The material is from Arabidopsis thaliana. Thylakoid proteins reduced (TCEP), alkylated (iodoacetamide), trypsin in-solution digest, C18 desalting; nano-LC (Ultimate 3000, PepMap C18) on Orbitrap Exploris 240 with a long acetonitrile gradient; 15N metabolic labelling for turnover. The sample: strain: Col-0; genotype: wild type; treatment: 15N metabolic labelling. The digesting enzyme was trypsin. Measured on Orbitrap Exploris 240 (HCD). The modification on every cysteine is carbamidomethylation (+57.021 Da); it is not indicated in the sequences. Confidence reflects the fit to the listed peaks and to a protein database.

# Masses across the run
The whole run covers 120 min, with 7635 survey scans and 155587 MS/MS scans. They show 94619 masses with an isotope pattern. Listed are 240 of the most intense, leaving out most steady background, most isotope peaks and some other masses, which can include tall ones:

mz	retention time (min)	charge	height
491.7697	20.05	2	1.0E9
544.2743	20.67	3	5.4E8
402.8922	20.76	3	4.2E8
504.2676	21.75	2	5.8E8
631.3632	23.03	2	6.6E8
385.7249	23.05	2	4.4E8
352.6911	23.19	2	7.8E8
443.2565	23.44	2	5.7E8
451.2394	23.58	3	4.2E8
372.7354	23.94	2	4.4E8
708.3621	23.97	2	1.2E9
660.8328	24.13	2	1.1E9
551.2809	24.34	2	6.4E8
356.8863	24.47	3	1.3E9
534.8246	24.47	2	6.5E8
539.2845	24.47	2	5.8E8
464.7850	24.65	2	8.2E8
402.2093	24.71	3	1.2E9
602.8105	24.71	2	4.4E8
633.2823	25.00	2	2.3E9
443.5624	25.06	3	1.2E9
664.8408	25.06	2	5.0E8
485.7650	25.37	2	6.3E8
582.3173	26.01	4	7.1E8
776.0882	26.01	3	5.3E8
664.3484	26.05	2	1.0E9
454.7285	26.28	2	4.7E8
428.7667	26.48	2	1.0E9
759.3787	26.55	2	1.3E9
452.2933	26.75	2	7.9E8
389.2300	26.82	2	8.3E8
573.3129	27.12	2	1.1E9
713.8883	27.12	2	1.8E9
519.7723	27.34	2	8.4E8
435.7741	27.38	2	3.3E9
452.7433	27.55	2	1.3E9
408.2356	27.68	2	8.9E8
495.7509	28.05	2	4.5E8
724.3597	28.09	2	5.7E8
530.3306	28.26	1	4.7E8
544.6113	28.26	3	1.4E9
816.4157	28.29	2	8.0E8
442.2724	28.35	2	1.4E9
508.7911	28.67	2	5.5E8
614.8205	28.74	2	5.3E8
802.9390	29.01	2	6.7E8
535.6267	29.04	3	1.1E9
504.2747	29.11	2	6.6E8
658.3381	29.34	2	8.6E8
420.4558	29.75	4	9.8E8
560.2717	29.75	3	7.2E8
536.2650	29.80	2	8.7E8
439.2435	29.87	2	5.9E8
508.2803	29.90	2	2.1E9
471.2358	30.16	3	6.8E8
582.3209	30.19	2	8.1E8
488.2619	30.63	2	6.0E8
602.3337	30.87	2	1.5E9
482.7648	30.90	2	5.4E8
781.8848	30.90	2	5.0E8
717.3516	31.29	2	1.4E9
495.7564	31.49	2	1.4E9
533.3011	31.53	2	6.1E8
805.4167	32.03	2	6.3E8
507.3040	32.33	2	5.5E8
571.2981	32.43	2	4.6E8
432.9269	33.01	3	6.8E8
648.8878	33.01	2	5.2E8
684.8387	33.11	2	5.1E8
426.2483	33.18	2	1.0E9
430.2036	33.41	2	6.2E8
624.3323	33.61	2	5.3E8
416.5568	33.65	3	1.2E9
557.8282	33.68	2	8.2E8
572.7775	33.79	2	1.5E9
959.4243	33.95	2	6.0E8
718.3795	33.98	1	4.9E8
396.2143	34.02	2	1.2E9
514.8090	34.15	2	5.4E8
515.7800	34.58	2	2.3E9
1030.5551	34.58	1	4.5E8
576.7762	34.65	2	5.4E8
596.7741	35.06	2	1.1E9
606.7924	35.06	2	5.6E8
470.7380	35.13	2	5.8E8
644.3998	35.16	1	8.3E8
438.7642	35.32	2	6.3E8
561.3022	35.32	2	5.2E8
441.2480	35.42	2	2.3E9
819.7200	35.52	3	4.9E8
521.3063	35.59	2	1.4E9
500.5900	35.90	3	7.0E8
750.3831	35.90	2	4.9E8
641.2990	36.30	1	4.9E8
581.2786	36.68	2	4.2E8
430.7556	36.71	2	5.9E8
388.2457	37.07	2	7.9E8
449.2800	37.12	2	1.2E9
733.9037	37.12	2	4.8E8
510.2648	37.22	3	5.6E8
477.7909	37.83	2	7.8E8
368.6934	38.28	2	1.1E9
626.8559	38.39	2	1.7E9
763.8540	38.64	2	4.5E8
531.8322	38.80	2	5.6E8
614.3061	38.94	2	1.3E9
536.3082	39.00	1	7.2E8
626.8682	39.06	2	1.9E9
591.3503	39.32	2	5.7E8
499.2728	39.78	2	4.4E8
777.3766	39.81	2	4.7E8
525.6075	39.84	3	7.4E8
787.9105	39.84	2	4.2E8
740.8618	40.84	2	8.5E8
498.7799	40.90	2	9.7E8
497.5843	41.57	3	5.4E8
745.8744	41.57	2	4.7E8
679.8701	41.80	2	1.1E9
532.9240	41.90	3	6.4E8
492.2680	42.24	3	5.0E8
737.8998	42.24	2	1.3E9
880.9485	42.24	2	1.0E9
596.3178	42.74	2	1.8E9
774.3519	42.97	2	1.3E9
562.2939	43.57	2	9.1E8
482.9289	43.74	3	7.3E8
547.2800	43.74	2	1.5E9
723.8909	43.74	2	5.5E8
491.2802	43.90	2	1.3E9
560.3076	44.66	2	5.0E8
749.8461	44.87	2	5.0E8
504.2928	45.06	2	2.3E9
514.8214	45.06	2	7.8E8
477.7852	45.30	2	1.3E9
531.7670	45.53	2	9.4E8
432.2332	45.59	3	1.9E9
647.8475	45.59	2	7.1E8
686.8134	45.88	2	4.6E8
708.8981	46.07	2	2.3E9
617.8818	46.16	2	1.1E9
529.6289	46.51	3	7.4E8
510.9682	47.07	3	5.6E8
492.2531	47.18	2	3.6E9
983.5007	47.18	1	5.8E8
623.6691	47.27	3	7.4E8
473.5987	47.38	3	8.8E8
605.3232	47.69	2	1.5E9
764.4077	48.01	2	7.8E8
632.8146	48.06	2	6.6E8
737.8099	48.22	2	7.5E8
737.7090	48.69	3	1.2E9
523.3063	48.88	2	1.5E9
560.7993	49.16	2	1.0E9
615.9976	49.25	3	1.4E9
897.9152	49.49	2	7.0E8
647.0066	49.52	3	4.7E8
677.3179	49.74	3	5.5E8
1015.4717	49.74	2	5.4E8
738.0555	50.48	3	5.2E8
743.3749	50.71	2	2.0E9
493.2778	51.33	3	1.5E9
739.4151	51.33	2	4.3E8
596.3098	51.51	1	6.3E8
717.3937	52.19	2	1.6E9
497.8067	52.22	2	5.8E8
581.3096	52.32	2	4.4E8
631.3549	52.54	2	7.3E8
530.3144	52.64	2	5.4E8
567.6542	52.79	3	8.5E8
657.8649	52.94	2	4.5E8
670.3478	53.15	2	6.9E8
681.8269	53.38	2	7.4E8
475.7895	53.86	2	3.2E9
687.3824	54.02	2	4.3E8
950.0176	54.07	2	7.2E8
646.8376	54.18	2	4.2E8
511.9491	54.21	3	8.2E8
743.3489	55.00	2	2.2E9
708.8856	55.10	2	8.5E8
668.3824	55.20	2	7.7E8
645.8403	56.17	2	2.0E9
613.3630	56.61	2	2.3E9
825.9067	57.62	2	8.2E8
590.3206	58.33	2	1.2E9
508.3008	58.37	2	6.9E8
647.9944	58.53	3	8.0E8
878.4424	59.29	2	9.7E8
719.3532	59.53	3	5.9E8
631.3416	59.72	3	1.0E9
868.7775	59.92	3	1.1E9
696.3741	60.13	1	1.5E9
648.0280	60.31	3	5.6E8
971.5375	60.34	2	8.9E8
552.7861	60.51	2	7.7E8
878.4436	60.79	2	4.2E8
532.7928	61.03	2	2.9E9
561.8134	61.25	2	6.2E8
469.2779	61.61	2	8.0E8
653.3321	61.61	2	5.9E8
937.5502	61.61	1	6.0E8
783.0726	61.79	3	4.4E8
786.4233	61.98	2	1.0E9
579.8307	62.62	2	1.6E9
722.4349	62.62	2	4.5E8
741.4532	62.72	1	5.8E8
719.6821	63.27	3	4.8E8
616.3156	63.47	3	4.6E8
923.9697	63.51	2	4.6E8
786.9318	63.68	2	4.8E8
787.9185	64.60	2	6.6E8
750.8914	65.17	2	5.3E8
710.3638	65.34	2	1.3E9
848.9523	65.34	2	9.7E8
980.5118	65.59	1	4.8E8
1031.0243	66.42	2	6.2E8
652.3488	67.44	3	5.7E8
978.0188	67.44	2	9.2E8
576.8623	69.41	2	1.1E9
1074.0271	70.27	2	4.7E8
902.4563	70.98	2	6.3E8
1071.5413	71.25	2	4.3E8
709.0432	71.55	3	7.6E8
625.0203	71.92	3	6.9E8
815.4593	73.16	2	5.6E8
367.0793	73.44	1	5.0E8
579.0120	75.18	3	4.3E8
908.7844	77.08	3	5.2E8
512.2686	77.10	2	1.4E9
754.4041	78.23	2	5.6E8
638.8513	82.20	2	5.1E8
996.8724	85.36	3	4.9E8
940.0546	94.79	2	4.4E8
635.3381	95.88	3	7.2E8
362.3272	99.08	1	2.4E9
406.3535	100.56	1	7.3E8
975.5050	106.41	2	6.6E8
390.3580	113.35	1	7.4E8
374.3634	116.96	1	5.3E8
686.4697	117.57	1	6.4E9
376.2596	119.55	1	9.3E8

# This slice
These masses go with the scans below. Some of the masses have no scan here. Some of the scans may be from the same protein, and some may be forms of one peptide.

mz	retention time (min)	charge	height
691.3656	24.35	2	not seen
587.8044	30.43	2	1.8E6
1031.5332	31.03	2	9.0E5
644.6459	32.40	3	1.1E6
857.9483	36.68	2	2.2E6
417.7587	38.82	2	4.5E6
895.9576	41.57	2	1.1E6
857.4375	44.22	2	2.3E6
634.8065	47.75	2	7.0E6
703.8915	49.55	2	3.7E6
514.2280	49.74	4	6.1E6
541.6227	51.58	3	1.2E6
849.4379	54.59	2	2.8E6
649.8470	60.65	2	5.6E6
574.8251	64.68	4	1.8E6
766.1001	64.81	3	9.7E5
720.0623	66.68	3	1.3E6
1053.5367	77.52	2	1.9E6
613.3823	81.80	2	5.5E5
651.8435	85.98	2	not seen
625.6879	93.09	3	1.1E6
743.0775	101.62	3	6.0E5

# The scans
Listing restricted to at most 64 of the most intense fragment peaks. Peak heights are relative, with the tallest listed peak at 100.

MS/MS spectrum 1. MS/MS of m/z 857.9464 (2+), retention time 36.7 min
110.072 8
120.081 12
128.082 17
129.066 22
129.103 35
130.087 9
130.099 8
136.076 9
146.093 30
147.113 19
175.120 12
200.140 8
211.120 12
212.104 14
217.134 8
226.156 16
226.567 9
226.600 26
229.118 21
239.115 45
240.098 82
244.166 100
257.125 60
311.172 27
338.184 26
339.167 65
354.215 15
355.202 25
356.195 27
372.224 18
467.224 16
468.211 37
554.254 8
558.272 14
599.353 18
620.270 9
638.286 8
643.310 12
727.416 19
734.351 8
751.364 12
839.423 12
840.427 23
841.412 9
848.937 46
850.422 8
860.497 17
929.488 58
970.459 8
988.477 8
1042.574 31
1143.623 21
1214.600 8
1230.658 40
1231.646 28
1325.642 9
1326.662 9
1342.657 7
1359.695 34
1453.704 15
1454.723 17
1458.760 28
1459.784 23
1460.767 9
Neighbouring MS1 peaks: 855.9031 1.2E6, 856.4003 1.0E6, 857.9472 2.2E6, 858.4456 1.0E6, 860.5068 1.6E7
ID: QQVESTLAMQNLQPK
How sure: 99%
Peak annotations: 129.103: y1-H2O; 130.087: y1-NH3; 147.113: y1; 226.156: y2-H2O; 229.118: int(VE); 239.115: b2-H2O; 240.098: b2-NH3; 244.166: y2; 257.125: b2; 338.184: b3-H2O; 339.167: b3-NH3; 354.215: y3-H2O; 355.202: y3-NH3; 356.195: b3; 372.224: y3; 467.224: b4-H2O; 468.211: b4-NH3; 554.254: b5-H2O; 599.353: y5; 727.416: y6; 839.423: b8-H2O; 848.937: precursor-H2O²⁺; 929.488: y8; 970.459: b9-H2O; 988.477: b9; 1042.574: y9; 1143.623: y10; 1230.658: y11; 1325.642: b12-H2O; 1342.657: y12-NH3; 1359.695: y12; 1453.704: b13-H2O; 1458.760: y13

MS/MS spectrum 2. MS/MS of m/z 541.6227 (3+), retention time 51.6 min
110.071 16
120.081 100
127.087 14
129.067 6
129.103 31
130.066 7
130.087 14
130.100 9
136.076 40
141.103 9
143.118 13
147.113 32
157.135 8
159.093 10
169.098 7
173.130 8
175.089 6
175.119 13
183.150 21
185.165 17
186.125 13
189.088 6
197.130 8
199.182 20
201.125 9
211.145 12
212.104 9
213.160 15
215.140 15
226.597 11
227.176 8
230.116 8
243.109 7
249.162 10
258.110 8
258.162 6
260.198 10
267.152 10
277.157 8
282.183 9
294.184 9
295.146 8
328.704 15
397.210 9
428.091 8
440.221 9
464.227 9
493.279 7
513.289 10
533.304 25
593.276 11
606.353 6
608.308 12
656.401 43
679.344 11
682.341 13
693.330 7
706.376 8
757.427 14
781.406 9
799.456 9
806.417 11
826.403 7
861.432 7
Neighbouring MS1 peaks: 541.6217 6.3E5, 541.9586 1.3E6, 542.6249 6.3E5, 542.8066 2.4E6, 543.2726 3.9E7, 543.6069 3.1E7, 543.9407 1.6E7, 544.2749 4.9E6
ID: LIQNVTQFADAQFK
How sure: 99%
Peak annotations: 120.081: imm(F); 129.103: y1-H2O; 130.087: y1-NH3; 147.113: y1; 199.182: a2; 227.176: b2; 258.110: int(ADA); 277.157: y2-NH3; 294.184: y2; 493.279: y4; 608.308: y5; 679.344: y6

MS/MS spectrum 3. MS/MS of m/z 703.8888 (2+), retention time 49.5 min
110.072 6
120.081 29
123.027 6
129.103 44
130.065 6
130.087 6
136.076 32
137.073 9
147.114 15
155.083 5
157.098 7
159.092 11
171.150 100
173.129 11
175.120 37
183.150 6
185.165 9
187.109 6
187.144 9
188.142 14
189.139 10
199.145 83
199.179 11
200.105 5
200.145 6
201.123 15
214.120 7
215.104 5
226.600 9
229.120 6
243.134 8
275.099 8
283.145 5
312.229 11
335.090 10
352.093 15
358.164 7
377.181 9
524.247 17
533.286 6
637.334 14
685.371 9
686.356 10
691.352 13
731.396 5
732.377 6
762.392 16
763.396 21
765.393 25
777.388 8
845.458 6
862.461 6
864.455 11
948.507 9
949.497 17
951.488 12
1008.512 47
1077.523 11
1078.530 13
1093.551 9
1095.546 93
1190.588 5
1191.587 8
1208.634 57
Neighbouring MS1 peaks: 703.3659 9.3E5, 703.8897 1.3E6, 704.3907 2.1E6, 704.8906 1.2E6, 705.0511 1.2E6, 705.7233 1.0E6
ID: VVISGSVQLFSDR
How sure: 99%
Peak annotations: 120.081: imm(F); 171.150: a2; 173.129: int(IS-CO); 175.120: y1; 187.109: int(SV); 199.145: b2; 201.123: int(IS); 312.229: b3; 377.181: y3; 524.247: y4; 637.334: y5; 765.393: y6; 864.455: y7; 951.488: y8; 1008.512: y9; 1077.523: y10-H2O; 1078.530: y10-NH3; 1095.546: y10; 1208.634: y11

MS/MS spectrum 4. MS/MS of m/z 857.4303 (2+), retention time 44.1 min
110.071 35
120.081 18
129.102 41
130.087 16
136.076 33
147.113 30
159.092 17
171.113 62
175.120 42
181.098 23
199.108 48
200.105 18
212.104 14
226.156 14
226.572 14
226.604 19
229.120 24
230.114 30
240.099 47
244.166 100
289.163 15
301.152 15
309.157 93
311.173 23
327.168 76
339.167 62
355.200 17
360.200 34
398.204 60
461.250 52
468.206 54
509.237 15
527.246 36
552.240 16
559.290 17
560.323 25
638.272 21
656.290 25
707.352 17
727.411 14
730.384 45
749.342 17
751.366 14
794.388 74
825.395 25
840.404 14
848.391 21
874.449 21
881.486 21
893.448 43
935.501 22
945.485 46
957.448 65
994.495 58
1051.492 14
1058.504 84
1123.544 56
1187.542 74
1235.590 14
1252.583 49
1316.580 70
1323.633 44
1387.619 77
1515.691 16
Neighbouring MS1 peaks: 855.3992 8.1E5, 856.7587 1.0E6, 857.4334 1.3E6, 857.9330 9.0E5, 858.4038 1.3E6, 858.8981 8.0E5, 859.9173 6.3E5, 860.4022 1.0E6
Compared with scan 1, this peptide measures about 1.03 Da lighter. Recurring here: scan 1's y1, y2 and y6.
ID: [-17.0265]-QQVESTLAM[+15.9949]QNLQPK
How sure: 99%
Peak annotations: 129.102: y1-H2O; 130.087: y1-NH3; 147.113: y1; 212.104: a2; 226.156: y2-H2O; 240.099: b2; 244.166: y2; 311.173: a3; 339.167: b3; 355.200: y3-NH3; 468.206: b4; 656.290: b6; 727.411: y6; 751.366: b7-H2O; 840.404: b8; 874.449: y7; 881.486: y8-CH4SO; 945.485: y8

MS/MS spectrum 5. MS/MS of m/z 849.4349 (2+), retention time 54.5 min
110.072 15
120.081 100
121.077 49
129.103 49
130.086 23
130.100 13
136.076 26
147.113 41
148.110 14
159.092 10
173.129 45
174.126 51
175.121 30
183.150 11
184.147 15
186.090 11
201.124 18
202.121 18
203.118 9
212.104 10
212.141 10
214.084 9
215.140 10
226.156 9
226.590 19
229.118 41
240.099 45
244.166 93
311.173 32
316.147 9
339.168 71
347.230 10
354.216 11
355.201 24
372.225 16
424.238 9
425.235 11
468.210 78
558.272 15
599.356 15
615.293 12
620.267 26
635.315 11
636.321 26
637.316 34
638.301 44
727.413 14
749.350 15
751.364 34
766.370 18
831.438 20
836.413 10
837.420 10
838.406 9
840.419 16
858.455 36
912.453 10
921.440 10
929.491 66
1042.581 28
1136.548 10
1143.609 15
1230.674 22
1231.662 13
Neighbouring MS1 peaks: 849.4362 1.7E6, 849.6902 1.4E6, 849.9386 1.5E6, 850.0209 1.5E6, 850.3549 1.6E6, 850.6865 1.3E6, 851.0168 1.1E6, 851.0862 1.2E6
Against scan 4, this peptide measures about 15.99 Da lighter. Recurring here: that scan's b2, b3, b4, b8, y1, y2 and y6. Moved by the same mass: scan 4's y7 to 858.455, y8 to 929.491.
ID: [-17.0265]-QQVESTLAMQNLQPK
How sure: 99%
Peak annotations: 129.103: y1-H2O; 130.086: y1-NH3; 147.113: y1; 201.124: int(VE-CO); 212.104: a2; 215.140: int(TL); 226.156: y2-H2O; 229.118: int(VE); 240.099: b2; 244.166: y2; 311.173: a3; 339.168: b3; 354.216: y3-H2O; 355.201: y3-NH3; 372.225: y3; 468.210: b4; 599.356: y5; 727.413: y6; 751.364: b7-H2O; 840.419: b8; 858.455: y7; 929.491: y8; 1042.581: y9

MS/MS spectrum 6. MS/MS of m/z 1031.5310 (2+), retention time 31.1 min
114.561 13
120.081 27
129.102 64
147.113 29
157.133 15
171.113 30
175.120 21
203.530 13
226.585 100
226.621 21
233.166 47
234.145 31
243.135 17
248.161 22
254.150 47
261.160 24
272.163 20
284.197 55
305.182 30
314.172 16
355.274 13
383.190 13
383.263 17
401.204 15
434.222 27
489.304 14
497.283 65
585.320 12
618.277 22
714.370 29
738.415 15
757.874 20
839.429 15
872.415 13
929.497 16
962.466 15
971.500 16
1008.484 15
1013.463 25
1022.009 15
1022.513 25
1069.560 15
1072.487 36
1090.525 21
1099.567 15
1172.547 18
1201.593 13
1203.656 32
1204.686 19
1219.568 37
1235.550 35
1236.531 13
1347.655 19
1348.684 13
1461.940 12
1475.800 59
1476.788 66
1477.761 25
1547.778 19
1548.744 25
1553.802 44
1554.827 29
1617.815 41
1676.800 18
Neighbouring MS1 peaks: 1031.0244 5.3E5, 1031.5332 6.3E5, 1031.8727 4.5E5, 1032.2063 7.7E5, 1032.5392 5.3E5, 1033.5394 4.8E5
ID: LSALEAEKEQTANELEASK at M+1
How sure: 99%
Peak annotations: 129.102: y1-H2O; 147.113: y1; 234.145: y2; 254.150: b3-H2O; 272.163: b3; 305.182: y3; 314.172: int(ALE); 401.204: int(SALE); 434.222: y4; 585.320: b6; 714.370: b7; 757.874: b14²⁺; 962.466: y9; 971.500: b9; 1022.009: precursor-H2O²⁺; 1022.513: precursor-NH3²⁺; 1090.525: y10; 1099.567: b10; 1201.593: y11-H2O; 1219.568: y11; 1347.655: y12; 1547.778: y14; 1676.800: y15

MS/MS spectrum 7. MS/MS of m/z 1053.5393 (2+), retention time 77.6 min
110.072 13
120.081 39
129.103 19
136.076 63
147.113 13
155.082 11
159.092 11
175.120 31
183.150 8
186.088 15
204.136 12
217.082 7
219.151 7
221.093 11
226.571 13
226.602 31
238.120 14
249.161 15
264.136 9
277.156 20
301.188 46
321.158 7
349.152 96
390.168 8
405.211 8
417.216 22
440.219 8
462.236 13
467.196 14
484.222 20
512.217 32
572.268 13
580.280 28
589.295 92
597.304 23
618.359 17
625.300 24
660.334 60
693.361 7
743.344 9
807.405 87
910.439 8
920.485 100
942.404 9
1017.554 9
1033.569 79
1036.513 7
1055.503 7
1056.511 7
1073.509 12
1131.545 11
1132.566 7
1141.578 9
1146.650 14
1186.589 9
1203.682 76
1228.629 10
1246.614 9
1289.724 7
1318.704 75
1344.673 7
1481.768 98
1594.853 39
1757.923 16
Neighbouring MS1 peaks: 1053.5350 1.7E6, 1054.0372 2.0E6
ID: YGQYLYDGLIIFAPSTER
How sure: 99%
Peak annotations: 120.081: imm(F); 136.076: imm(Y); 175.120: y1; 186.088: int(GQ); 221.093: b2; 249.161: int(YL-CO); 277.156: int(YL); 321.158: a3; 349.152: b3; 405.211: y3; 440.219: int(YLY); 462.236: int(GQYL); 484.222: a4; 512.217: b4; 572.268: y5-NH3; 589.295: y5; 597.304: a5; 625.300: b5; 660.334: y6; 807.405: y7; 920.485: y8; 942.404: b8-H2O; 1033.569: y9; 1073.509: b9; 1146.650: y10; 1186.589: b10; 1203.682: y11; 1318.704: y12; 1481.768: y13; 1594.853: y14; 1757.923: y15

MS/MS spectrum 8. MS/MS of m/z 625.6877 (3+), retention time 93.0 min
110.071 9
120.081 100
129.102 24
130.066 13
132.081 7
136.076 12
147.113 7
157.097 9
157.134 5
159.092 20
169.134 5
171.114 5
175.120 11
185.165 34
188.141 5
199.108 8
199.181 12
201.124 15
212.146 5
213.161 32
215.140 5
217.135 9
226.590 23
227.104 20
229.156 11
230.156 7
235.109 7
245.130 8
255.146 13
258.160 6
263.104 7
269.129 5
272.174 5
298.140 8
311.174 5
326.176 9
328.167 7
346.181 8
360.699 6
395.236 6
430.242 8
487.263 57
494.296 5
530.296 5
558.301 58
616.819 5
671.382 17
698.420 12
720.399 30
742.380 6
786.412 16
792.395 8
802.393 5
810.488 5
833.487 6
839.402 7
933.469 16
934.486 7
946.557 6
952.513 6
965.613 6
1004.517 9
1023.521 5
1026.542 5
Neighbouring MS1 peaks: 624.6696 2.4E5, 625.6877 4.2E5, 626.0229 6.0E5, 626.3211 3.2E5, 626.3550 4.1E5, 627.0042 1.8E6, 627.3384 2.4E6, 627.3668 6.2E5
ID: LVLSPFTLAFDIAGSAPR
How sure: 99%
Peak annotations: 120.081: imm(F); 175.120: y1; 185.165: a2; 201.124: int(LS); 213.161: b2; 215.140: int(TL); 217.135: int(PF-CO); 235.109: int(FD-CO); 245.130: int(PF); 255.146: y2-NH3; 263.104: int(FD); 272.174: y2; 430.242: y4; 487.263: y5; 530.296: int(PFTLA); 558.301: y6; 671.382: y7; 786.412: y8; 1004.517: y10

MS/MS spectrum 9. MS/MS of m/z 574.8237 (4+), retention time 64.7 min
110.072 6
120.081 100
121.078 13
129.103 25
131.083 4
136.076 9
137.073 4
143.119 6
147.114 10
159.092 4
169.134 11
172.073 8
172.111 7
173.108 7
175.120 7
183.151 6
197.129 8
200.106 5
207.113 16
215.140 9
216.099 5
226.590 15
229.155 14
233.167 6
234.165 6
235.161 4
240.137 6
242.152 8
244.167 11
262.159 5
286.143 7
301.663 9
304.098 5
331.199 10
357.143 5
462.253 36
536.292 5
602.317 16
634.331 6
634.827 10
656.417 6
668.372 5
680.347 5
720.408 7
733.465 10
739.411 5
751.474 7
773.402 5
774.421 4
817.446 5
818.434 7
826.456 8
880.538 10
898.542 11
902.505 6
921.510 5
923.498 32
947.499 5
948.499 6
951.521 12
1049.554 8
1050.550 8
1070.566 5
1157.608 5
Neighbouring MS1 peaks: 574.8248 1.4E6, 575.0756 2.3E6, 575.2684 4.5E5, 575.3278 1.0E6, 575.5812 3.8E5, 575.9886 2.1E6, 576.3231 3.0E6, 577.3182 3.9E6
ID: ELKPLLGFLQSFPSASHISPK
How sure: 99%
Peak annotations: 110.072: imm(H); 120.081: imm(F); 129.103: y1-H2O; 147.114: y1; 215.140: a2; 216.099: int(QS); 242.152: int(LQ); 244.167: y2; 331.199: y3; 462.253: y9²⁺; 634.331: y12-H2O²⁺; 634.827: y12-NH3²⁺; 668.372: y6; 733.465: b7-H2O; 739.411: y7; 751.474: b7; 773.402: y14²⁺; 880.538: b8-H2O; 898.542: b8; 923.498: y9; 1070.566: y10; 1157.608: y11

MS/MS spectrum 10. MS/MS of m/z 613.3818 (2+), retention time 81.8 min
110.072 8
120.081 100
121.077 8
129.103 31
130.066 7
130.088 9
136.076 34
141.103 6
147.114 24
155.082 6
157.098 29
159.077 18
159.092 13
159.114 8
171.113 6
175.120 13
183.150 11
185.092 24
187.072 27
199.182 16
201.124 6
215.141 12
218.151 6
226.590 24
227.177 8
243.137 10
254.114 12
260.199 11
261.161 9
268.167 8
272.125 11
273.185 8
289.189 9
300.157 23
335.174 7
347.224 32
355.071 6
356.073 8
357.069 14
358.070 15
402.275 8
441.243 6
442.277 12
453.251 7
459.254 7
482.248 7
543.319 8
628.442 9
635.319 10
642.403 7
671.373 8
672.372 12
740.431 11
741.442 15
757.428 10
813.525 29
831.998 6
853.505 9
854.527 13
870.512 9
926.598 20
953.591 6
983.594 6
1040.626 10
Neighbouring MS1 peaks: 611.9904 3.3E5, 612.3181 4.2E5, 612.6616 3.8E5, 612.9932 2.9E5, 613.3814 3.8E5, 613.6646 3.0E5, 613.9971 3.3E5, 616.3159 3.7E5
ID: DALLNALLLAAK
How sure: 99%
Peak annotations: 129.103: y1-H2O; 130.088: y1-NH3; 147.114: y1; 159.077: a2; 187.072: b2; 201.124: y2-NH3; 218.151: y2; 289.189: y3; 300.157: b3; 402.275: y4; 628.442: y6; 813.525: y8

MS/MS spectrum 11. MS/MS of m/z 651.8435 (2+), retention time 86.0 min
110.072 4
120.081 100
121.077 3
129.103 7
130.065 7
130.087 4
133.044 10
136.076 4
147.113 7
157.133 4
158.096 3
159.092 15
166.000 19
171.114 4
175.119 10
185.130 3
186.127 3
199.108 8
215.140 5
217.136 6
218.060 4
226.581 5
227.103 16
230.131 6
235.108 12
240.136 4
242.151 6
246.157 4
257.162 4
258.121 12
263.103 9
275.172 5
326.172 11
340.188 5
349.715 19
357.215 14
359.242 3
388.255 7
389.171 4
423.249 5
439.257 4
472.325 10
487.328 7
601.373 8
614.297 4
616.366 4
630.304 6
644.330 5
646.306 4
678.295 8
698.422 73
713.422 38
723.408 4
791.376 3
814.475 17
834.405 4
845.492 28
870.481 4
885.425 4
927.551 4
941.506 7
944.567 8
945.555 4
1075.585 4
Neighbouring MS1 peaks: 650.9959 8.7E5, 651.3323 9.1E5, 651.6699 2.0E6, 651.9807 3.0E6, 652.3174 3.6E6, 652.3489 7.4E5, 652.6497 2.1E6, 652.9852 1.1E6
ID: DFVAFLSAFSAK
How sure: 80%
Peak annotations: 120.081: imm(F); 129.103: y1-H2O; 130.087: y1-NH3; 147.113: y1; 235.108: a2; 263.103: b2; 723.408: y7; 870.481: y8; 941.506: y9

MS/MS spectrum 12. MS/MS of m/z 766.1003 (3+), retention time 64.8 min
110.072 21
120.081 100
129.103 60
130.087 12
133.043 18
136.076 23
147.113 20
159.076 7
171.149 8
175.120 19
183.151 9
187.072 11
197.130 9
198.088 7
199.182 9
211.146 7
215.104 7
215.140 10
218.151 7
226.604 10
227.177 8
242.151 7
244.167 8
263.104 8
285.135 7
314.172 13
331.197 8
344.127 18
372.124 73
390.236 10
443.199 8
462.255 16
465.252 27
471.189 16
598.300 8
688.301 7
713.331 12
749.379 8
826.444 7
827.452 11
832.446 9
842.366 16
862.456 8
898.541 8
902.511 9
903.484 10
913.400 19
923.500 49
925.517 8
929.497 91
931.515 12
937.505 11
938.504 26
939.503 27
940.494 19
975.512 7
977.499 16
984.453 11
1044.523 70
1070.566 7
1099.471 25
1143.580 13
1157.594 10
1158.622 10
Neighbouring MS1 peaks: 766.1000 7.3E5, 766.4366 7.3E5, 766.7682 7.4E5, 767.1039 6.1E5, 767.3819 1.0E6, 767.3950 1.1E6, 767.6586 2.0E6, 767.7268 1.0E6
The same neutral mass as scan 9, at another charge and at about the same time. Recurring here: scan 9's b8, y1, y2, y3, y9, y9²⁺, y10 and y11.
ID: ELKPLLGFLQSFPSASHISPK
How sure: 90%
Peak annotations: 110.072: imm(H); 120.081: imm(F); 129.103: y1-H2O; 130.087: y1-NH3; 147.113: y1; 215.140: a2; 244.167: y2; 314.172: y3-NH3; 331.197: y3; 462.255: y9²⁺; 826.444: y8; 898.541: b8; 923.500: y9; 1070.566: y10; 1157.594: y11

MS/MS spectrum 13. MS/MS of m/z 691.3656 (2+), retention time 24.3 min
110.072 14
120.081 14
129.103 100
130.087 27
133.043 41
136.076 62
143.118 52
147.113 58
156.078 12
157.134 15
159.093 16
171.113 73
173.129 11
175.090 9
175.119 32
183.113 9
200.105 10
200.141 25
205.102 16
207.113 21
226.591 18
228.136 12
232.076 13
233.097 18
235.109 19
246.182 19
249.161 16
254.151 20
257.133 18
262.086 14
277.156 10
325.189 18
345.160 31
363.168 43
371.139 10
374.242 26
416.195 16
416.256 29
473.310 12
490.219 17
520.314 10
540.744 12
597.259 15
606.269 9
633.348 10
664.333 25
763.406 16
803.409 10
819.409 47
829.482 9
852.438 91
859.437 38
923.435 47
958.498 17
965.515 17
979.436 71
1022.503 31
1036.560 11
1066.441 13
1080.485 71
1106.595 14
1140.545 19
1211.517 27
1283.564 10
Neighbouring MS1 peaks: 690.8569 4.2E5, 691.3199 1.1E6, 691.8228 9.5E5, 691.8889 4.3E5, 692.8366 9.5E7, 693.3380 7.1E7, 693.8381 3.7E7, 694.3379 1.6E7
ID: KLEATVDEYSVK
How sure: 90%
Peak annotations: 129.103: y1-H2O; 130.087: y1-NH3; 136.076: imm(Y); 147.113: y1; 246.182: y2; 923.435: y8-NH3; 1140.545: y10
Likely co-fragmented peptide: VAMTCEGCVGAVK (2+), giving 171.113: b2; 374.242: y4; 473.310: y5; 979.436: y9; 1080.485: y10; 1211.517: y11

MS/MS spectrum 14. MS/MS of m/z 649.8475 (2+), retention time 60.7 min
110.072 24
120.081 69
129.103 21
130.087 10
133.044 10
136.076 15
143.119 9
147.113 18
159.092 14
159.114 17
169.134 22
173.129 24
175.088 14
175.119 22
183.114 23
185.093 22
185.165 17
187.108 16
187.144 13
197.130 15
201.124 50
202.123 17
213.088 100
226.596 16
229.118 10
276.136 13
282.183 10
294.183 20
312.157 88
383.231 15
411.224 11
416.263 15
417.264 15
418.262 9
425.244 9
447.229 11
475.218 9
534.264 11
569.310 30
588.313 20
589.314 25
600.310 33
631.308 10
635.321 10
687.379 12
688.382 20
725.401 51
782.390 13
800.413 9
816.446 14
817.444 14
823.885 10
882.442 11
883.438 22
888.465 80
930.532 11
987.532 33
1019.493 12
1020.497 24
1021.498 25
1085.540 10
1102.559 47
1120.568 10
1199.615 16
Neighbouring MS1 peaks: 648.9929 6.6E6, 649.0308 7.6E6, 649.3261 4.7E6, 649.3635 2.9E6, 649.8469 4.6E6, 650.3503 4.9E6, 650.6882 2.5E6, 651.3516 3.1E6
ID: VPDVYGVFQFK
How sure: 99%
Peak annotations: 120.081: imm(F); 129.103: y1-H2O; 130.087: y1-NH3; 136.076: imm(Y); 147.113: y1; 169.134: a2; 185.093: int(PD-CO); 197.130: b2; 213.088: int(PD); 276.136: int(FQ); 294.183: y2; 312.157: b3; 383.231: a4; 411.224: b4; 475.218: int(PDVY); 569.310: y4; 600.310: y10²⁺; 631.308: b6; 725.401: y6; 888.465: y7; 987.532: y8; 1085.540: y9-NH3; 1102.559: y9; 1199.615: y10

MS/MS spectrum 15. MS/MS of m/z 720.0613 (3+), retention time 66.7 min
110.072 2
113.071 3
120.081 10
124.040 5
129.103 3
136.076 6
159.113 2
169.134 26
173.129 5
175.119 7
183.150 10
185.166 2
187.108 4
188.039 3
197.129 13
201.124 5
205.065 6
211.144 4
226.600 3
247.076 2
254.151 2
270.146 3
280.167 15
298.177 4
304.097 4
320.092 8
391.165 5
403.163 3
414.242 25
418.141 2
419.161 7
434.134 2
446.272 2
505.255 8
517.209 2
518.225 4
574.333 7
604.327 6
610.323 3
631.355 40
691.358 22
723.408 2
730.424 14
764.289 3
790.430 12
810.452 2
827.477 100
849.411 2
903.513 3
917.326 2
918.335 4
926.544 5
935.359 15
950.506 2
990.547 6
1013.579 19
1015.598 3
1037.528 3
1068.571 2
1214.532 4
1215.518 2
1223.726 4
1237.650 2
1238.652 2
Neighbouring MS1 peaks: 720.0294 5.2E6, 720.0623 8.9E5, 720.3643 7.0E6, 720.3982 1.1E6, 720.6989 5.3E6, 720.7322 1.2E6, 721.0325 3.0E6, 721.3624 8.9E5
ID: LSSPPQLTGSSISLVSVMQAR
How sure: 99%
Peak annotations: 173.129: a2; 175.119: y1; 201.124: b2; 270.146: b3-H2O; 505.255: y4; 604.327: y5; 610.323: b6; 691.358: y6; 723.408: b7; 790.430: y7; 903.513: y8; 950.506: b10-H2O; 990.547: y9; 1037.528: b11-H2O; 1237.650: b13-H2O; 1238.652: b13-H2O 13C

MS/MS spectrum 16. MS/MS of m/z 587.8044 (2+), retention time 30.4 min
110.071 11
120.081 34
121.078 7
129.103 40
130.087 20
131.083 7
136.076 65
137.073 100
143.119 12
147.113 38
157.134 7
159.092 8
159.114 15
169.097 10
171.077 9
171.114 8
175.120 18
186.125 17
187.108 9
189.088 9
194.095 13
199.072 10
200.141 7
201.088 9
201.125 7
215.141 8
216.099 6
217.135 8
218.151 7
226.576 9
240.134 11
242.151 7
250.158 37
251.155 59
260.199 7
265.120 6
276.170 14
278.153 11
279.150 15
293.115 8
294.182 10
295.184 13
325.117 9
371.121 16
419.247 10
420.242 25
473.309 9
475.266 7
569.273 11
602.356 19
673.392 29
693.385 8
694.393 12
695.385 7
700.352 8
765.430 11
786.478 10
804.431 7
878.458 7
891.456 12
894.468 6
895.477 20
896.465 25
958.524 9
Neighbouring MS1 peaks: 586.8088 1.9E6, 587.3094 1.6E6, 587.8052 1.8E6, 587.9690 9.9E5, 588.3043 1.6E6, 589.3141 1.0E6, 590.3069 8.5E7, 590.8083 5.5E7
ID: ESGDLAEVNLK
How sure: 99%
Peak annotations: 129.103: y1-H2O; 130.087: y1-NH3; 147.113: y1; 189.088: a2; 199.072: b2-H2O; 260.199: y2; 371.121: b4-H2O; 473.309: y4; 602.356: y5; 673.392: y6; 786.478: y7; 958.524: y9

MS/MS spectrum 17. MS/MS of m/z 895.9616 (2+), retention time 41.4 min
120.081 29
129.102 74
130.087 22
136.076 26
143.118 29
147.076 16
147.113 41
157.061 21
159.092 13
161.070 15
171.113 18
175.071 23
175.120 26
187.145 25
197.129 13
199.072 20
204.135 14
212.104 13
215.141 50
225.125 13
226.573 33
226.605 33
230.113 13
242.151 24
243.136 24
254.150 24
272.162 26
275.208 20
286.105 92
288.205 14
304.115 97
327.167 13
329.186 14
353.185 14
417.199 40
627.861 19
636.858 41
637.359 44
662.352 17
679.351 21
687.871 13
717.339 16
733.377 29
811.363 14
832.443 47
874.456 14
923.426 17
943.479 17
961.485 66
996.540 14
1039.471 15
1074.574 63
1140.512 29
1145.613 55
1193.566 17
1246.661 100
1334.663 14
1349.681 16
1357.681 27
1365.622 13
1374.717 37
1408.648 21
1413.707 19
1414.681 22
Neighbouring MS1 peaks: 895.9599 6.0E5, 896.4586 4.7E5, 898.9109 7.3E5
ID: SSELQTAIEVAEEEKK
How sure: 99%
Peak annotations: 129.102: y1-H2O; 130.087: y1-NH3; 143.118: int(VA-CO); 147.076: a2; 147.113: y1; 157.061: b2-H2O; 171.113: int(VA); 175.071: b2; 212.104: int(QT-H2O); 215.141: int(EL-CO); 225.125: int(EL-H2O); 230.113: int(QT); 242.151: int(LQ); 243.136: int(EL); 275.208: y2; 286.105: b3-H2O; 304.115: b3; 417.199: b4; 679.351: y12-NH3²⁺; 687.871: y12²⁺; 717.339: b7; 733.377: y6; 832.443: y7; 943.479: y8-H2O; 961.485: y8; 1074.574: y9; 1145.613: y10; 1246.661: y11; 1357.681: y12-NH3; 1374.717: y12

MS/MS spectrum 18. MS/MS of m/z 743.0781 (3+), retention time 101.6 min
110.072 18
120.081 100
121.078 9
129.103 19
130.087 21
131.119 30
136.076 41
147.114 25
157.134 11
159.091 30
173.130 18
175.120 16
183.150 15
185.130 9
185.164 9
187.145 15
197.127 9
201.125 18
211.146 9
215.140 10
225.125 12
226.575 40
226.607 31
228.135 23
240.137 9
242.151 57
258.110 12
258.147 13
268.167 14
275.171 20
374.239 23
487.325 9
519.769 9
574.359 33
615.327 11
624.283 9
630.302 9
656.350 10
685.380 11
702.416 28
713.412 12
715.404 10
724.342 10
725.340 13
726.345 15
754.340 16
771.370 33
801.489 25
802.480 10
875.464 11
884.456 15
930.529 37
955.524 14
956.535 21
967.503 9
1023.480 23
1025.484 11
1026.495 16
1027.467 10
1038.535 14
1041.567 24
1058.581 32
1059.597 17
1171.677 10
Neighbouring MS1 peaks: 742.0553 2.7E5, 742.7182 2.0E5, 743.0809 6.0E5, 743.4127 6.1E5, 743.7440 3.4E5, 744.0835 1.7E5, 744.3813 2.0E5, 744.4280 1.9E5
ID: LQWDEVLATLQEVQSIVQK
How sure: 99%
Peak annotations: 129.103: y1-H2O; 130.087: y1-NH3; 147.114: y1; 159.091: imm(W); 225.125: b2-NH3; 242.151: b2; 258.147: y2-NH3; 275.171: y2; 374.239: y3; 487.325: y4; 574.359: y5; 685.380: y6-NH3; 702.416: y6; 754.340: b6-NH3; 771.370: b6; 801.489: y7; 884.456: b7; 930.529: y8; 1038.535: b9-H2O; 1041.567: y9-NH3; 1058.581: y9; 1171.677: y10

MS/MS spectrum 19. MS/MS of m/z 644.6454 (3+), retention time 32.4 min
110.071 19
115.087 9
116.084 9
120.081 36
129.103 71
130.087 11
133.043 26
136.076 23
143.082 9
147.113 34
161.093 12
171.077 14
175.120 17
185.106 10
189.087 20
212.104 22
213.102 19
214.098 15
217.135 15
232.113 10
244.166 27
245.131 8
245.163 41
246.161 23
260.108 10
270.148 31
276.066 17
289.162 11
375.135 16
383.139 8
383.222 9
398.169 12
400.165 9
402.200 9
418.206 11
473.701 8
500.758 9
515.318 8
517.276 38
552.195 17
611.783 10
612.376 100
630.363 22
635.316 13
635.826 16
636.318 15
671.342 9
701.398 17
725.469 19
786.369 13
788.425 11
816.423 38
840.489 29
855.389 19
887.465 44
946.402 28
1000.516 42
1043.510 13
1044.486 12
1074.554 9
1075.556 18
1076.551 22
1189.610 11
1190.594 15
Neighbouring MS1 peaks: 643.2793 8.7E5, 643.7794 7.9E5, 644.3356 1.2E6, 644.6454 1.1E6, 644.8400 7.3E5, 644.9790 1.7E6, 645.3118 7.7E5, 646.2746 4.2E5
ID: SGEKPTADCVADAIVENR
How sure: 99%
Peak annotations: 133.043: imm(C(cam)); 175.120: y1; 270.148: int(PTA); 289.162: y2; 375.135: int(DCV); 402.200: b4; 418.206: y3; 473.701: b9²⁺; 517.276: y4; 630.363: y5; 671.342: b7; 701.398: y6; 786.369: b8; 816.423: y7; 887.465: y8; 946.402: b9
Likely co-fragmented peptide: STVCDIPPTGLK (2+), giving 147.113: y1; 189.087: b2; 515.318: y5; 612.376: y6; 840.489: y8; 1000.516: y9

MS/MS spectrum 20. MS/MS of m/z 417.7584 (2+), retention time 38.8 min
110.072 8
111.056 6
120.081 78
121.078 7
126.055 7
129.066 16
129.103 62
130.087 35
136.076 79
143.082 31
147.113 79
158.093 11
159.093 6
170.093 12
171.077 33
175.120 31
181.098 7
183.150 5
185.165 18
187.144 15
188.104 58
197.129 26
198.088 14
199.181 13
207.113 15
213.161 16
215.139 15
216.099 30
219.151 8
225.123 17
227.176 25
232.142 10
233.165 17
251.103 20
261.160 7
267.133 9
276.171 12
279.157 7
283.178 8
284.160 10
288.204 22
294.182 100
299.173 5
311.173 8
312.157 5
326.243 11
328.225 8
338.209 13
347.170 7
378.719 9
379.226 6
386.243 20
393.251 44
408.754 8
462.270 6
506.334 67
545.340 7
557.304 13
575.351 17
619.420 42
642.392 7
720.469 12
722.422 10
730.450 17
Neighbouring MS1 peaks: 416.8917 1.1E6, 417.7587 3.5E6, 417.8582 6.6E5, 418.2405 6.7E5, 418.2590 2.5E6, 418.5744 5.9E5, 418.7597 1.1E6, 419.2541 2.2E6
ID: NTLLVFK
How sure: 98%
Peak annotations: 120.081: imm(F); 129.103: y1-H2O; 130.087: y1-NH3; 147.113: y1; 185.165: int(LV-CO); 187.144: int(TL-CO); 188.104: a2; 197.129: int(TL-H2O); 198.088: b2-H2O; 199.181: int(LL-CO); 213.161: int(LV); 215.139: int(TL); 216.099: b2; 227.176: int(LL); 276.171: y2-H2O; 294.182: y2; 311.173: b3-H2O; 312.157: b3-NH3; 326.243: int(LLV); 328.225: int(TLL); 393.251: y3; 408.754: precursor-H2O²⁺; 506.334: y4; 619.420: y5; 720.469: y6

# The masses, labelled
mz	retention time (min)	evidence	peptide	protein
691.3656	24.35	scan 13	KLEATVDEYSVK	WIT1/2 N-terminal helical bundle domain-containing protein (A0A178VW20)
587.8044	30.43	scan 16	ESGDLAEVNLK	WIT1/2 N-terminal helical bundle domain-containing protein (A0A178VW20)
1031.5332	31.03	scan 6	LSALEAEKEQTANELEASK at M+1	WIT1/2 N-terminal helical bundle domain-containing protein (A0A178VW20)
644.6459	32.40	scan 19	SGEKPTADCVADAIVENR	AtTam37 zinc finger domain-containing protein (Q9FN40)
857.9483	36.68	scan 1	QQVESTLAMQNLQPK	ALB3
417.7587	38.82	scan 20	NTLLVFK	ALB3
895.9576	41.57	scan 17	SSELQTAIEVAEEEKK	WIT1/2 N-terminal helical bundle domain-containing protein (A0A178VW20)
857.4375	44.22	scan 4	[-17.0265]-QQVESTLAM[+15.9949]QNLQPK	ALB3
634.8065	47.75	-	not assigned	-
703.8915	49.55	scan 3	VVISGSVQLFSDR	OST48
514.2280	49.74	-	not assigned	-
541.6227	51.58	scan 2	LIQNVTQFADAQFK	AtTam37 zinc finger domain-containing protein (Q9FN40)
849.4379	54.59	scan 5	[-17.0265]-QQVESTLAMQNLQPK	ALB3
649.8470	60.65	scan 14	VPDVYGVFQFK	OST48
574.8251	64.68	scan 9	ELKPLLGFLQSFPSASHISPK	OST1A
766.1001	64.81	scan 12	ELKPLLGFLQSFPSASHISPK	OST1A
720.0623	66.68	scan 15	LSSPPQLTGSSISLVSVMQAR	OST48
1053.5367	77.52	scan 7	YGQYLYDGLIIFAPSTER	OST48
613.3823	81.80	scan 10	DALLNALLLAAK	ARM repeat superfamily protein (F4HNZ9)
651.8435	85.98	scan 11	DFVAFLSAFSAK (uncertain)	Calcineurin-like protein (Q8LBK7), if the peptide is right
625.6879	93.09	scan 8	LVLSPFTLAFDIAGSAPR	AtTam37 zinc finger domain-containing protein (Q9FN40)
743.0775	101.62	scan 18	LQWDEVLATLQEVQSIVQK	OST1A

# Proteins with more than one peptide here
- Scans 1, 4, 5 and 20: 2 peptides of Inner membrane protein ALBINO3, chloroplastic (ALB3, Q8LBP4). These scans cover residues 161-175 and 311-317 of its 462 residues.
- Scans 2, 8 and 19: 3 peptides of AtTam37 zinc finger domain-containing protein (Q9FN40). These scans cover residues 8-21, 41-58 and 130-147 of its 475 residues.
- Scans 3, 7, 14 and 15: 4 peptides of Dolichyl-diphosphooligosaccharide--protein glycosyltransferase 48 kDa subunit (OST48, Q944K2). These scans cover residues 75-92, 217-237, 242-254 and 368-378 of its 437 residues.
- Scans 6, 13, 16 and 17: 4 peptides of WIT1/2 N-terminal helical bundle domain-containing protein (AXX17_At2g28560, A0A178VW20). These scans cover residues 538-553, 715-726, 1003-1013 and 1032-1050 of its 1333 residues.
- Scans 9, 12 and 18: 2 peptides of Dolichyl-diphosphooligosaccharide--protein glycosyltransferase subunit 1A (OST1A, Q9SFX3). These scans cover residues 472-490 and 531-551 of its 614 residues.